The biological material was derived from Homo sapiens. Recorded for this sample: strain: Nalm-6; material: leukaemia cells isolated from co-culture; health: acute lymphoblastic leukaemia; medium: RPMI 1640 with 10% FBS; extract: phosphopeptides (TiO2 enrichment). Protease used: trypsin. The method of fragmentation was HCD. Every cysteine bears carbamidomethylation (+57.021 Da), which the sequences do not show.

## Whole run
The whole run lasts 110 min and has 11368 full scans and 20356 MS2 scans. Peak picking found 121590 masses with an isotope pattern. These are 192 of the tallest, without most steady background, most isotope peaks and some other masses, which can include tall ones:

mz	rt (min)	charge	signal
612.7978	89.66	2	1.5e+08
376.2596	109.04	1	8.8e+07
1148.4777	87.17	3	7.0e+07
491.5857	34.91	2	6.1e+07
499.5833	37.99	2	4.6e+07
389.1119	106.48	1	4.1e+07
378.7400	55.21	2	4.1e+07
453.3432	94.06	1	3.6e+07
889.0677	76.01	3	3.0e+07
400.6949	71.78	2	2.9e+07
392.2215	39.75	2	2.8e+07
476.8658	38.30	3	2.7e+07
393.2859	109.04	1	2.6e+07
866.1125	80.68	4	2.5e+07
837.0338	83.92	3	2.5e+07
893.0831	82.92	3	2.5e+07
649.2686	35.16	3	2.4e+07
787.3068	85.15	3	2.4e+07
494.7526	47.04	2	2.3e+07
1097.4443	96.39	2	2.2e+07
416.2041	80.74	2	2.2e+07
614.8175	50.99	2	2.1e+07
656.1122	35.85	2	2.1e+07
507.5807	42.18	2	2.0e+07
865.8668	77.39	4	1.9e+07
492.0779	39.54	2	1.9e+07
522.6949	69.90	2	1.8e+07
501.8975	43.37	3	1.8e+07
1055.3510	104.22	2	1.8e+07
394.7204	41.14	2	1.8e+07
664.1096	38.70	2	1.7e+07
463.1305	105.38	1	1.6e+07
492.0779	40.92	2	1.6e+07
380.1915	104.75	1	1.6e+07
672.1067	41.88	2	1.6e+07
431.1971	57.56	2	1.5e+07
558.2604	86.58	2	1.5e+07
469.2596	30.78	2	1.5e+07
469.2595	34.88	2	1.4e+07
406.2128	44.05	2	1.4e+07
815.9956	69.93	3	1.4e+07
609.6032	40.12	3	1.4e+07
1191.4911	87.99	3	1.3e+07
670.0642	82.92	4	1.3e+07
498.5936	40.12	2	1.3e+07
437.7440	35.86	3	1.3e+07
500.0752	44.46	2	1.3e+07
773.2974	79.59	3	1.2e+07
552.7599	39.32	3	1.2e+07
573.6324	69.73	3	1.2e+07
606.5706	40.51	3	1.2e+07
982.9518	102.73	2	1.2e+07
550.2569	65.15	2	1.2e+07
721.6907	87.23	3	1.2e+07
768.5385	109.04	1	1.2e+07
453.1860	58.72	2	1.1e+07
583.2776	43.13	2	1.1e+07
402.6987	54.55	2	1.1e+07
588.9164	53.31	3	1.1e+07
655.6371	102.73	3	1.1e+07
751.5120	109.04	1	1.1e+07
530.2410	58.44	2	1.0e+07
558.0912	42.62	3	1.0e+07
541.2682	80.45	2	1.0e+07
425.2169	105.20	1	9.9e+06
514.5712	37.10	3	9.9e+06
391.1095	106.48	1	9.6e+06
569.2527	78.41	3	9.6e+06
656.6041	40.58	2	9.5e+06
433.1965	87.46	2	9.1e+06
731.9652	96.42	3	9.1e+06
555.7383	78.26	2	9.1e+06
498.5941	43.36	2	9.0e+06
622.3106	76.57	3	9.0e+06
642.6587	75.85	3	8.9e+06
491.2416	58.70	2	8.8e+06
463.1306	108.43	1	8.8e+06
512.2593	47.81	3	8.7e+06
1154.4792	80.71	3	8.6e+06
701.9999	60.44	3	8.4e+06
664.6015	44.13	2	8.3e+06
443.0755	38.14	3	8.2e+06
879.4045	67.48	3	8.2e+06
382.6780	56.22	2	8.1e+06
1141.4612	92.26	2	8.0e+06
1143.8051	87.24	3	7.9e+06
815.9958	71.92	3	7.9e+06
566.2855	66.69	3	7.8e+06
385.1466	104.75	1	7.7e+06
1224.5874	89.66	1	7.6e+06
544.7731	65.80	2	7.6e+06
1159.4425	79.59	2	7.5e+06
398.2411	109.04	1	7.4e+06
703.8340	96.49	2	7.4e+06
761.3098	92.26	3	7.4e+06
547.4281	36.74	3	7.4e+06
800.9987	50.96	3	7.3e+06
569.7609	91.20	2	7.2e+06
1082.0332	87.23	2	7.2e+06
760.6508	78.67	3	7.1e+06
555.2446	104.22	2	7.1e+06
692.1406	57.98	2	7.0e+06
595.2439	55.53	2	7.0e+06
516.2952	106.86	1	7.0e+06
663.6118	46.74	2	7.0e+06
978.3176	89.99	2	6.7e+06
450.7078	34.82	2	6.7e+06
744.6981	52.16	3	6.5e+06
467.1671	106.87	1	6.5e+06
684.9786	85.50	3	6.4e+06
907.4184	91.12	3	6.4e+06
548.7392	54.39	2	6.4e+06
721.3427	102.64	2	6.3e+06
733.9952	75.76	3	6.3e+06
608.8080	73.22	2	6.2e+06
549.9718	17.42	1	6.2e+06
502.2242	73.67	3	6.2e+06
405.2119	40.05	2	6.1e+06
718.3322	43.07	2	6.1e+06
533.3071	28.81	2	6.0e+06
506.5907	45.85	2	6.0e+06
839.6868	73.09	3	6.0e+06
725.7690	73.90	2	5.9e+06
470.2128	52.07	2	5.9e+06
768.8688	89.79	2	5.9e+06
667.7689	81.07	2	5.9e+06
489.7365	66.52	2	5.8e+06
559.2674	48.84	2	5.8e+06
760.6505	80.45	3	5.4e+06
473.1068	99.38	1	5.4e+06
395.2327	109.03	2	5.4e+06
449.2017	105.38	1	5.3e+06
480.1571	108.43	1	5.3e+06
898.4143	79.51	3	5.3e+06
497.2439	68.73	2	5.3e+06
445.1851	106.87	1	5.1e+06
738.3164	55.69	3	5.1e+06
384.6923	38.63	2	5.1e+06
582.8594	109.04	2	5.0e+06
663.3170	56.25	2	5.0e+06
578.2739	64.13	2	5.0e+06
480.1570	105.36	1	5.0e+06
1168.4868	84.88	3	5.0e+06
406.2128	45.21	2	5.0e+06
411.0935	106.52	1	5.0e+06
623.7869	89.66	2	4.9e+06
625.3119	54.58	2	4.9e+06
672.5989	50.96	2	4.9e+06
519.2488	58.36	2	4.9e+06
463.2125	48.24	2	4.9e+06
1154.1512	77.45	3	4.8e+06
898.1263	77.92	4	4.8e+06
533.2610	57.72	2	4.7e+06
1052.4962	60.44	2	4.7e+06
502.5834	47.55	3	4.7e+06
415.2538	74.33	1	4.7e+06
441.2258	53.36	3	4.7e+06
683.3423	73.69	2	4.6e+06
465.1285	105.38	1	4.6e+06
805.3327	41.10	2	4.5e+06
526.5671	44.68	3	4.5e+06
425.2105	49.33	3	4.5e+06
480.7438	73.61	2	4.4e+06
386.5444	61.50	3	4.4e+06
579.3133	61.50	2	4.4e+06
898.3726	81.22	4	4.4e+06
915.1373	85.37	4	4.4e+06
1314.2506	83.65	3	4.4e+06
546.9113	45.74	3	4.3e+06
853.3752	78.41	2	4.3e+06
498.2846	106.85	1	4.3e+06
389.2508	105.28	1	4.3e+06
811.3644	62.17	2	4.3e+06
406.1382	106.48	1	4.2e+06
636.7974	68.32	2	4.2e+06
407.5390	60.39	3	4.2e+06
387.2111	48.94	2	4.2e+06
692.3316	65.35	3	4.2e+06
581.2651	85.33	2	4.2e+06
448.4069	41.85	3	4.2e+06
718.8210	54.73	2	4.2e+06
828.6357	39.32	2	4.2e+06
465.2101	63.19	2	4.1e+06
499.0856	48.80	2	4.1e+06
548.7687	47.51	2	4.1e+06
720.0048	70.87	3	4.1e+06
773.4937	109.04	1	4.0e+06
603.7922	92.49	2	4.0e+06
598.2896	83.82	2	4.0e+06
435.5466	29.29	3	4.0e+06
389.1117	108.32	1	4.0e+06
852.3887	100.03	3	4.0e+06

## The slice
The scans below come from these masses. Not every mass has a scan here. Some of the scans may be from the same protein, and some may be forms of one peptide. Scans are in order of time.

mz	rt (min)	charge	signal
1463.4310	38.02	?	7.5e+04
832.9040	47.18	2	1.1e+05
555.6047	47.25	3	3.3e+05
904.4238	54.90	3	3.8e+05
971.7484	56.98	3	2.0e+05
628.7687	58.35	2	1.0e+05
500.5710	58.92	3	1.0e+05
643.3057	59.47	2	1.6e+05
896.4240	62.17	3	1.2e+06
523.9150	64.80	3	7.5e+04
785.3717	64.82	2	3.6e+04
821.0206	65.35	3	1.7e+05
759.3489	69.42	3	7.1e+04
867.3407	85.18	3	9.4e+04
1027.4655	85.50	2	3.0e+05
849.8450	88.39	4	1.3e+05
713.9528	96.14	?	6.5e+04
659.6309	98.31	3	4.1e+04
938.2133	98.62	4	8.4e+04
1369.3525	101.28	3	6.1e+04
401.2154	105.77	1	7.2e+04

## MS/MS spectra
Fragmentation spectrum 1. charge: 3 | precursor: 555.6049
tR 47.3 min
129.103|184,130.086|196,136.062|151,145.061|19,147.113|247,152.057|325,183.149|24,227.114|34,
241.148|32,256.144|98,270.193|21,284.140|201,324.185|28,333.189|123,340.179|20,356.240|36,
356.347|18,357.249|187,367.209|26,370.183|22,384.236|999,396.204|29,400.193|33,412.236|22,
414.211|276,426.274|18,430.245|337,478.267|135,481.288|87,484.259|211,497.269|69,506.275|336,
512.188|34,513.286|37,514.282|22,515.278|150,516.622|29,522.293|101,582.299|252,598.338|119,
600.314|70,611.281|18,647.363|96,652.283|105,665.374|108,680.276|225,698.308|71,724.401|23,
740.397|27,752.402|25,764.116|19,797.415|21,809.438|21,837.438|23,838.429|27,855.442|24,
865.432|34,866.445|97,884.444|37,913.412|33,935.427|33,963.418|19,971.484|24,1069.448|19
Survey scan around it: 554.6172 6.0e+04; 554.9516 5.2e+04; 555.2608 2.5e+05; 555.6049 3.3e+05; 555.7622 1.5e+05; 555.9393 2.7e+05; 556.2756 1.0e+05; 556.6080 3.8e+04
Matched peaks: 129.103 y1-18 | 130.086 y1-17 | 145.061 int. SG | 147.113 y1 | 241.148 b4(2+) | 270.193 b2 | 324.185 b6-18(2+) | 333.189 b6(2+) | 356.240 a3 | 357.249 y3 | 367.209 b3-17 | 384.236 b3 | 426.274 y4-98 | 481.288 b4 | 611.281 y5 | 647.363 b6-18 | 665.374 b6 | 698.308 y6 | 752.402 b7 | 809.438 b8 | 866.445 b9 | 913.412 y9 | 1069.448 y11-18
Hits:
* RINPPSSGGTSSS(ph)PIK - high
* RINPPSSGGTSS(ph)SPIK - very low

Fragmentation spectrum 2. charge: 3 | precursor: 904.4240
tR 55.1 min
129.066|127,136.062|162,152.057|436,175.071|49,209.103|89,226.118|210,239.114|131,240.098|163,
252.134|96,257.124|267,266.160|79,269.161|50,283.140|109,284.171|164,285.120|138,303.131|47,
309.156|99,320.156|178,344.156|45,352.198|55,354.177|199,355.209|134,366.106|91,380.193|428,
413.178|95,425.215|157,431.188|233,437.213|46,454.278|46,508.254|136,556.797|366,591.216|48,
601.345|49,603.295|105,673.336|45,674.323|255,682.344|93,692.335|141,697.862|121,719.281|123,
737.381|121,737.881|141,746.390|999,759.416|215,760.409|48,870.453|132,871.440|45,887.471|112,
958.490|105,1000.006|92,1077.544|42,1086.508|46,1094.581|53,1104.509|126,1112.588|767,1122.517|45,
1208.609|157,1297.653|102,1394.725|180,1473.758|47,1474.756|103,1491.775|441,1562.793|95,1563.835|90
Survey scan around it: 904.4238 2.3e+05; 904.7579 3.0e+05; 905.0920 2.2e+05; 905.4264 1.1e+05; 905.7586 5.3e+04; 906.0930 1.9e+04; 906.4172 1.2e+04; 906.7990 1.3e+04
Matched peaks: 175.071 b2 | 209.103 int. AH | 226.118 int. QP | 252.134 int. PPG | 257.124 int. QQ | 266.160 y2-18 | 283.140 int. PGQ | 284.171 y2 | 285.120 b3-18 | 303.131 b3 | 344.156 int. SQQ | 354.177 int. QQP | 355.209 y3 | 366.106 int. PST(ph) | 380.193 int. PPGQ | 413.178 b4-18 | 425.215 int. PQQA | 431.188 b4 | 454.278 y4 | 508.254 int. PGQPQ | 556.797 y10(2+) | 591.216 int. PST(ph)PQ | 601.345 y5 | 697.862 y13(2+) | 719.281 int. PST(ph)PQQ | 737.381 y14-18(2+) | 737.881 y14-17(2+) | 746.390 y14(2+) | 759.416 y7 | 870.453 y8-17 | 887.471 y8 | 958.490 y18(2+) | 1000.006 y19-98(2+) | 1094.581 y10-18 | 1112.588 y10 | 1122.517 b11-98 | 1297.653 y12 | 1394.725 y13 | 1473.758 y14-18 | 1474.756 y14-17 | 1491.775 y14 | 1562.793 y15
Hits:
* SSQQPST(ph)PQQAPPGQPQQGTFVAHK - high
* SSQQPS(ph)TPQQAPPGQPQQGTFVAHK - very low

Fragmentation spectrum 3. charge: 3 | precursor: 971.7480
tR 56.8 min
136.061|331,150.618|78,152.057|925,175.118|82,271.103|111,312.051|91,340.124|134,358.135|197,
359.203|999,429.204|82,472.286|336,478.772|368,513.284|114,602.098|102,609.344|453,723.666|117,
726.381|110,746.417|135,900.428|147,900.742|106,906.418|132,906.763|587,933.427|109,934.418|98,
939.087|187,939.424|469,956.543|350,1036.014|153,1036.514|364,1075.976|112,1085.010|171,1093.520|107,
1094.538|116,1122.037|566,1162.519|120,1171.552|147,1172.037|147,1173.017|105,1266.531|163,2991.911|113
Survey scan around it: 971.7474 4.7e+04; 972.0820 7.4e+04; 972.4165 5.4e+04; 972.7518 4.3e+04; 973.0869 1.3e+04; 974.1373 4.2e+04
Matched peaks: 175.118 y1 | 271.103 b4-18 | 358.135 b5-18 | 359.203 y3 | 472.286 y4 | 478.772 y8(2+) | 513.284 y9-98(2+) | 609.344 y5 | 726.381 y13-98(2+) | 956.543 y8 | 1085.010 y19-98(2+)
Hits:
* SGSGSVGNGSSRYS(ph)PSQNS(ph)PIHHIPSR via the M+1 peak - very low
* SGSGSVGNGS(ph)SRYSPSQNS(ph)PIHHIPSR via the M+1 peak - very low
* SGSGSVGNGSS(ph)RYSPSQNS(ph)PIHHIPSR via the M+1 peak - very low
* SGSGSVGNGSSRY(ph)SPSQNS(ph)PIHHIPSR via the M+1 peak - very low

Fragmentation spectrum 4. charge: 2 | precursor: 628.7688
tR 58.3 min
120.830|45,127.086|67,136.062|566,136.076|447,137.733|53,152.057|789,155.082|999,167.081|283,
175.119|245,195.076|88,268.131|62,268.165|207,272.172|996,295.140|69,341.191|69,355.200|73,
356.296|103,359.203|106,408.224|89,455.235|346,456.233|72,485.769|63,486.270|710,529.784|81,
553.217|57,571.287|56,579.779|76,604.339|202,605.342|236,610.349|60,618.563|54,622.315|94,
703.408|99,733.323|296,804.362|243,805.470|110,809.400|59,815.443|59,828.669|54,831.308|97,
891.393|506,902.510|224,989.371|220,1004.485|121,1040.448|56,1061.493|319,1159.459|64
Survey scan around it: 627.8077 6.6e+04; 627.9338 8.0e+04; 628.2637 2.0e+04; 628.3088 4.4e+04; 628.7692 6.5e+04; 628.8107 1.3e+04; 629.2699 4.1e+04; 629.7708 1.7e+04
Matched peaks: 127.086 a2 | 136.076 immonium Y | 155.082 b2 | 175.119 y1 | 268.165 b3 | 272.172 y2 | 341.191 y3-98 | 355.200 b4 | 408.224 b5-18 | 455.235 y4-98 | 553.217 y4 | 571.287 b6-18 | 579.779 p-98(2+) | 733.323 y6-98 | 804.362 y7-98 | 831.308 y6 | 891.393 y8-98 | 989.371 y8 | 1004.485 y9-98 | 1061.493 y10-98 | 1159.459 y10
Hits:
* PGLSAYDNS(ph)PR - very high

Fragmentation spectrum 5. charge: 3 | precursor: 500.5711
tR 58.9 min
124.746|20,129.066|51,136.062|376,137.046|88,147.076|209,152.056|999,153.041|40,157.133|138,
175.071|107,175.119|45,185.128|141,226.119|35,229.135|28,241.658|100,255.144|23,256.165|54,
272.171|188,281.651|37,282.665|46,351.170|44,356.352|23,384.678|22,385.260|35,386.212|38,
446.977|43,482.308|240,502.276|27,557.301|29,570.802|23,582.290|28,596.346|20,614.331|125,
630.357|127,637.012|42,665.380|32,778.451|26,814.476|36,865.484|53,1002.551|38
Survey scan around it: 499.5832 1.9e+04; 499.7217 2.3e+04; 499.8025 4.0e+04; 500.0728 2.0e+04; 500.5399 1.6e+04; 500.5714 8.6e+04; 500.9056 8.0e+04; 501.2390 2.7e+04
Matched peaks: 147.076 a2 | 175.071 b2 | 175.119 y1 | 241.658 y4(2+) | 255.144 y2-17 | 272.171 y2 | 385.260 y3 | 482.308 y4 | 596.346 y5 | 614.331 y11-98(2+) | 665.380 y6-98 | 778.451 y7-98 | 865.484 y8-98 | 1002.551 y9-98
Hits:
* SSPQHSLS(ph)NPLPR - high
* SSPQHS(ph)LSNPLPR - very low

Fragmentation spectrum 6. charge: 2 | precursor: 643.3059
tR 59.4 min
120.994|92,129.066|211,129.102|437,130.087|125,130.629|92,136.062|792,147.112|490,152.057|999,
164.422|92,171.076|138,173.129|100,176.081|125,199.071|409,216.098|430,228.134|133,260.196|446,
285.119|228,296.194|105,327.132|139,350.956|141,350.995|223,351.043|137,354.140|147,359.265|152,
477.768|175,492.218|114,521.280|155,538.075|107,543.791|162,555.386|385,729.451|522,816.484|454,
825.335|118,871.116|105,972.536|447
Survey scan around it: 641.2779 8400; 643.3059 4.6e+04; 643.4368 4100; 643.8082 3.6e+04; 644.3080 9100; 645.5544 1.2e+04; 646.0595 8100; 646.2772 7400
Matched peaks: 129.102 y1-18 | 130.087 y1-17 | 147.112 y1 | 199.071 b2-17 | 216.098 b2 | 260.196 y2 | 285.119 b3-98 | 296.194 int. PVV | 359.265 y3 | 543.791 y11-98(2+) | 555.386 y5 | 729.451 y7 | 816.484 y8 | 972.536 y10-98
Hits:
* TNS(ph)SSSSPVVLK - high
* TNSS(ph)SSSPVVLK - very low

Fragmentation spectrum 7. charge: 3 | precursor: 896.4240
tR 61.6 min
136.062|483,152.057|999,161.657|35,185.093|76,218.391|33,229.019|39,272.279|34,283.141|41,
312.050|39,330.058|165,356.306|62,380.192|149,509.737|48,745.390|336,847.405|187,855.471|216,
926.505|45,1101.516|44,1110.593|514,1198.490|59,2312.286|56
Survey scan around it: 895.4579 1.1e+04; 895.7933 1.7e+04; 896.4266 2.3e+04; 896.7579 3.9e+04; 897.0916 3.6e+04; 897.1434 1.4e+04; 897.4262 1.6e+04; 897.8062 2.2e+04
Matched peaks: 185.093 b2 | 283.141 int. GQP | 380.192 int. GQPP | 745.390 y15(2+) | 855.471 y8 | 926.505 y9 | 1110.593 y11 | 1198.490 b11
Hits:
* SPS(ph)PPTQHTGQPPGQPSAPSQLSAPR - low
* SPSPPTQHT(ph)GQPPGQPSAPSQLSAPR - very low
* SPSPPT(ph)QHTGQPPGQPSAPSQLSAPR - very low

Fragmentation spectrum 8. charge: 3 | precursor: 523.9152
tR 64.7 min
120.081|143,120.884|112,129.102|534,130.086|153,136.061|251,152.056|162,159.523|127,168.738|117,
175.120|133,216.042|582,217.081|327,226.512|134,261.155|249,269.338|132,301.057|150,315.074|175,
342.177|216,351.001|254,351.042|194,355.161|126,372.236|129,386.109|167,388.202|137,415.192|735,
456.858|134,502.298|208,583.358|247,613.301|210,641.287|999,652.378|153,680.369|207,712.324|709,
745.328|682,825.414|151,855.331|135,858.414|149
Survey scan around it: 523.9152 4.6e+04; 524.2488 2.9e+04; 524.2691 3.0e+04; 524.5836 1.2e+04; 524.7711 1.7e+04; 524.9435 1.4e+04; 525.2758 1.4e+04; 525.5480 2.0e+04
Matched peaks: 129.102 y1-18 | 130.086 y1-17 | 216.042 immonium Y(ph) | 261.155 y2 | 315.074 int. Y(ph)A | 386.109 int. Y(ph)AA | 415.192 b3 | 502.298 y5 | 641.287 b5 | 712.324 b6 | 745.328 y6 | 825.414 b7 | 858.414 y7
Hits:
* REEPEALY(ph)AAVNK - very high

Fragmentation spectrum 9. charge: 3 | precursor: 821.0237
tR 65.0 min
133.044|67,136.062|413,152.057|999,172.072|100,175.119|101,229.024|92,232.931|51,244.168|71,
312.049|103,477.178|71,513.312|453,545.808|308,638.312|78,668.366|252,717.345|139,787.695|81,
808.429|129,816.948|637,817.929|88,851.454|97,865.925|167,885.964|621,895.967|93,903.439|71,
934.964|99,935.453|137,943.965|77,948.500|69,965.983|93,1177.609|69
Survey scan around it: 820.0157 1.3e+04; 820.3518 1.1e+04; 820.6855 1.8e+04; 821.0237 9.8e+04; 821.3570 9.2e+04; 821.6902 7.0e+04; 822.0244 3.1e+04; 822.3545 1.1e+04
Matched peaks: 133.044 immonium C(cam) | 175.119 y1 | 477.178 b4 | 513.312 y4 | 545.808 y10-98(2+) | 638.312 y11(2+) | 668.366 y13-98(2+) | 717.345 y13(2+) | 816.948 y16-98(2+) | 865.925 y16(2+) | 943.965 y18-98(2+)
Hits:
* TSQCSS(ph)PSLSASPGS(ph)PTRPQIR - moderate
* TSQCS(ph)SPSLSASPGS(ph)PTRPQIR - very low
* TSQCSS(ph)PSLSASPGSPT(ph)RPQIR - very low

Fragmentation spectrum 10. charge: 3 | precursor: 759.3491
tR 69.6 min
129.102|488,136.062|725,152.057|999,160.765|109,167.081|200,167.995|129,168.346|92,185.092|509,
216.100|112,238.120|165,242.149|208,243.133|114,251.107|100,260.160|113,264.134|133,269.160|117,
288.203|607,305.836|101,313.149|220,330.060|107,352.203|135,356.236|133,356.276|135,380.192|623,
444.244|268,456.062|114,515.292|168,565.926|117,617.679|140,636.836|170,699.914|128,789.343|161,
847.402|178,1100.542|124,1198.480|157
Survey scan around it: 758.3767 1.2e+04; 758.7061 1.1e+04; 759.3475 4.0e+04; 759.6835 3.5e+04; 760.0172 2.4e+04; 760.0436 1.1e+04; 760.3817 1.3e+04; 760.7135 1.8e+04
Matched peaks: 167.081 b2-18 | 185.092 b2 | 242.149 y2-18 | 243.133 y2-17 | 260.160 y2 | 313.149 int. QPS | 380.192 int. GQPP | 444.244 y4 | 789.343 b15(2+) | 1198.480 b11
Hits:
* SPS(ph)PPTQHTGQPPGQPSAPSQL - low
* S(ph)PSPPTQHTGQPPGQPSAPSQL - very low
* SPSPPTQHT(ph)GQPPGQPSAPSQL - very low
* SPSPPT(ph)QHTGQPPGQPSAPSQL - very low

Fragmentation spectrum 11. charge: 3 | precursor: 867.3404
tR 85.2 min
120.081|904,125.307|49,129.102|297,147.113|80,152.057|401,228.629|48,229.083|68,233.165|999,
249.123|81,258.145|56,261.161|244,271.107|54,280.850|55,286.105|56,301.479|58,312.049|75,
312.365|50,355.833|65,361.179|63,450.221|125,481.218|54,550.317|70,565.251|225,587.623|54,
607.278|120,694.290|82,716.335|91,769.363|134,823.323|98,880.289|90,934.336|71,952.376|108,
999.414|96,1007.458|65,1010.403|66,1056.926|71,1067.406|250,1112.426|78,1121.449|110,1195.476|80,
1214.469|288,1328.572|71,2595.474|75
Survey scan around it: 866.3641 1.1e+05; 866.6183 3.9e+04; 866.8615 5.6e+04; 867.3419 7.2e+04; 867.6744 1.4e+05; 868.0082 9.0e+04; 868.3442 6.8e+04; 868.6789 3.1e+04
Matched peaks: 120.081 immonium F | 129.102 y1-18 | 147.113 y1 | 233.165 a2 | 258.145 y2-18 | 261.161 b2 | 450.221 y4 | 565.251 y5 | 694.290 y6 | 952.376 y8 | 999.414 y17-98(2+) | 1056.926 y18-98(2+) | 1067.406 y9 | 1121.449 y19-98(2+) | 1214.469 y10
Hits:
* LFEDDDS(ph)NEKLFDEEEDSSEK - very high

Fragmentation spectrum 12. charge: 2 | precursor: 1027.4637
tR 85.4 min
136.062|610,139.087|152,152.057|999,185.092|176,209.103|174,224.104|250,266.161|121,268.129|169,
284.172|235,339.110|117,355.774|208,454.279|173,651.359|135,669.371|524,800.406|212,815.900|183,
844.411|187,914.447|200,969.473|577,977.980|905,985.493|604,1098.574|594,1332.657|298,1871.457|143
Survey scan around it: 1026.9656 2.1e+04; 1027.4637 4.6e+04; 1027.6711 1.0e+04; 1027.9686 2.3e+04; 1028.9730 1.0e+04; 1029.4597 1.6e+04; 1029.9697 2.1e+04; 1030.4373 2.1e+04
Matched peaks: 185.092 b2 | 209.103 int. AH | 266.161 y2-18 | 268.129 b3-98 | 284.172 y2 | 454.279 y4 | 651.359 y7-18 | 669.371 y7 | 800.406 y8 | 815.900 y16(2+) | 844.411 y17(2+) | 914.447 y9 | 977.980 p-98(2+) | 985.493 y10 | 1098.574 y11 | 1332.657 y13
Hits:
* SPT(ph)GPSNSFLANMGGTVAHK via the M+1 peak - high
* S(ph)PTGPSNSFLANMGGTVAHK via the M+1 peak - very low

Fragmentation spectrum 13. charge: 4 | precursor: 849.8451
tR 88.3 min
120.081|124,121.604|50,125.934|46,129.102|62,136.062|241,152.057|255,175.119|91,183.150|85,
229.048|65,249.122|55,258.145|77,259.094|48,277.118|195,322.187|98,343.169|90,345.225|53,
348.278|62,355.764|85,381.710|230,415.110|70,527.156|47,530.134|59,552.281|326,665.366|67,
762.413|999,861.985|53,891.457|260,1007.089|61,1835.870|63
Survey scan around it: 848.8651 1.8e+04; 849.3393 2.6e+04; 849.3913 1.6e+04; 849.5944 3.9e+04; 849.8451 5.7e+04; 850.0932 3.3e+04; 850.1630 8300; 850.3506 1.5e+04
Matched peaks: 120.081 immonium F | 175.119 y1 | 249.122 a2 | 258.145 int. KE | 259.094 int. EE | 277.118 b2 | 322.187 y2 | 381.710 y6(2+) | 552.281 y4 | 665.366 y5 | 762.413 y6 | 891.457 y7
Hits:
* FEEES(ph)KEPVADEEEEDSDDDVEPITEFR via the M+2 peak - low
* FEEESKEPVADEEEEDS(ph)DDDVEPITEFR via the M+2 peak - low

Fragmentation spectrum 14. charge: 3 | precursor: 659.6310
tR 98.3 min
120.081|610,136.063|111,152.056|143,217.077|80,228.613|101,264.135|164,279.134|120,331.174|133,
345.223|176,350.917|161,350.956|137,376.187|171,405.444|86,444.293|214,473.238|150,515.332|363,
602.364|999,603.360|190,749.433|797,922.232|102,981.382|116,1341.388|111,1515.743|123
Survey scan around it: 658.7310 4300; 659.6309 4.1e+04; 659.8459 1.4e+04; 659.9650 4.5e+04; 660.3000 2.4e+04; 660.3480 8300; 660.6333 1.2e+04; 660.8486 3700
Matched peaks: 120.081 immonium F | 264.135 b3-98 | 345.223 y3 | 444.293 y4 | 515.332 y5 | 602.364 y6 | 749.433 y7
Hits:
* S(ph)PPACSSSSSSLFSAVVAR - low
* SPPACSSSSS(ph)SLFSAVVAR - very low
* SPPACS(ph)SSSSSLFSAVVAR - very low
* SPPACSSSS(ph)SSLFSAVVAR - very low

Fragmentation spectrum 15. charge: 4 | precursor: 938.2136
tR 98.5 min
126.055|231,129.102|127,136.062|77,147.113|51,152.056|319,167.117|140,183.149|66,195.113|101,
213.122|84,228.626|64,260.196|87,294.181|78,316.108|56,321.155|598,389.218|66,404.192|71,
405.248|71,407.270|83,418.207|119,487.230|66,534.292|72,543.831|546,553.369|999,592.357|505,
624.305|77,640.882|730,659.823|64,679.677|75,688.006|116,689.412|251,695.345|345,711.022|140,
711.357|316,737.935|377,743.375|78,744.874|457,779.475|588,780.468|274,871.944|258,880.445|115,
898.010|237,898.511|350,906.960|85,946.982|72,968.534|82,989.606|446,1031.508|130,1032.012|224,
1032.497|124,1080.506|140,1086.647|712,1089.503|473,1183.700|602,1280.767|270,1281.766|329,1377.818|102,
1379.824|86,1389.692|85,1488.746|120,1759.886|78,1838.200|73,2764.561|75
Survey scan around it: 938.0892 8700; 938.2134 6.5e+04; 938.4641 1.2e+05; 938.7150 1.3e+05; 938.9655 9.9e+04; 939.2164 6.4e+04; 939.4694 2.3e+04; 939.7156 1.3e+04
Matched peaks: 129.102 y1-18 | 147.113 y1 | 167.117 int. PP-28 | 195.113 int. PP | 260.196 y2 | 294.181 int. PPV | 389.218 int. KYP | 405.248 int. PPPL | 534.292 int. PPLPE | 543.831 y10(2+) | 553.369 y5 | 592.357 y11(2+) | 624.305 b11(2+) | 640.882 y12(2+) | 659.823 b12(2+) | 689.412 y13(2+) | 695.345 b13(2+) | 737.935 y14(2+) | 744.874 b14(2+) | 779.475 y7 | 880.445 b17-98(2+) | 898.010 y18-98(2+) | 898.511 y18-98(2+) iso1 | 946.982 y18(2+) | 989.606 y9 | 1086.647 y10 | 1089.503 b21-98(2+) | 1183.700 y11 | 1280.767 y12 | 1281.766 y12 iso1 | 1377.818 y13 | 1389.692 b13 | 1488.746 b14 | 1759.886 b17-98
Hits:
* KPSKYPLCSADAAVSTT(ph)PPGS(ph)PPPPPPLPEPPVLK - moderate
* KPSKYPLCSADAAVS(ph)TTPPGS(ph)PPPPPPLPEPPVLK - very low
* KPSKYPLCSADAAVST(ph)TPPGS(ph)PPPPPPLPEPPVLK - very low

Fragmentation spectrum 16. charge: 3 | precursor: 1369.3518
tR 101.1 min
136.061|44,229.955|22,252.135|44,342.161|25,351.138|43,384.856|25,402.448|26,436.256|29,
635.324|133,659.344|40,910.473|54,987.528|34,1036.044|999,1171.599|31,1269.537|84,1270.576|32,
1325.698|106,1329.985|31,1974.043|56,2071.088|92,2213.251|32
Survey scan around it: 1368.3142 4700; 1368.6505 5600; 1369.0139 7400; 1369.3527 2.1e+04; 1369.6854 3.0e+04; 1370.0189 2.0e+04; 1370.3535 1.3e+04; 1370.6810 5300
Matched peaks: 987.528 y16(2+) | 1036.044 y17(2+) | 1974.043 y16 | 2071.088 y17
Hits:
* YIHS(ph)PLPSAVLQIM(ox)EKMPLQKLCNQITS(ph)LLPTHK via the M+1 peak - very low
* YIHS(ph)PLPSAVLQIM(ox)EKMPLQKLCNQITSLLPT(ph)HK via the M+1 peak - very low
* YIHS(ph)PLPSAVLQIM(ox)EKMPLQKLCNQIT(ph)SLLPTHK via the M+1 peak - very low

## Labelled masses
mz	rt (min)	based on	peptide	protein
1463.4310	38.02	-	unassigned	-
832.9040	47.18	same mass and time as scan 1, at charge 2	RINPPSSGGTSSS(ph)PIK (site uncertain)	POU2F1
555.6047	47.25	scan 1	RINPPSSGGTSSS(ph)PIK (site uncertain)	POU2F1
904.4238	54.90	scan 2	SSQQPST(ph)PQQAPPGQPQQGTFVAHK (site uncertain)	ZC3H18
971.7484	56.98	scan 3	SGSGSVGNGSSRYS(ph)PSQNS(ph)PIHHIPSR via the M+1 peak (only a guess)	BCLAF1, if the peptide is right
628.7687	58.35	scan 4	PGLSAYDNS(ph)PR	BCLAF1
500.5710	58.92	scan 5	SSPQHSLS(ph)NPLPR (site uncertain)	TLK2
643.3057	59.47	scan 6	TNS(ph)SSSSPVVLK (site uncertain)	EMSY
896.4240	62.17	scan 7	SPS(ph)PPTQHTGQPPGQPSAPSQLSAPR (only a guess)	ARHGAP17, if the peptide is right
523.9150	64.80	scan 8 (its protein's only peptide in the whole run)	REEPEALY(ph)AAVNK	ITSN2 (rests on one peptide)
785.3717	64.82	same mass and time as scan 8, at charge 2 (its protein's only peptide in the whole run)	REEPEALY(ph)AAVNK	ITSN2 (rests on one peptide)
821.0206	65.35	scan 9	TSQCSS(ph)PSLSASPGS(ph)PTRPQIR (uncertain)	ZEB1, if the peptide is right
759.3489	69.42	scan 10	SPS(ph)PPTQHTGQPPGQPSAPSQL (site uncertain)	ARHGAP17
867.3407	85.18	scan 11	LFEDDDS(ph)NEKLFDEEEDSSEK	HTATSF1
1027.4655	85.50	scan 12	SPT(ph)GPSNSFLANMGGTVAHK via the M+1 peak (site uncertain)	RBM17
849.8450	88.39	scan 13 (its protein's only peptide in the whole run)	FEEES(ph)KEPVADEEEEDSDDDVEPITEFR via the M+2 peak (site uncertain)	CLNS1A (rests on one peptide)
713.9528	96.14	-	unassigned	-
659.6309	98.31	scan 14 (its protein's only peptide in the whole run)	S(ph)PPACSSSSSSLFSAVVAR (uncertain)	ERF, if the peptide is right (rests on one peptide)
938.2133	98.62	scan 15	KPSKYPLCSADAAVSTT(ph)PPGS(ph)PPPPPPLPEPPVLK (site uncertain)	DIDO1
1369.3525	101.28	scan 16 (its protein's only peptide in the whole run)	YIHS(ph)PLPSAVLQIM(ox)EKMPLQKLCNQITS(ph)LLPTHK via the M+1 peak (only a guess)	SACS, if the peptide is right (rests on one peptide)
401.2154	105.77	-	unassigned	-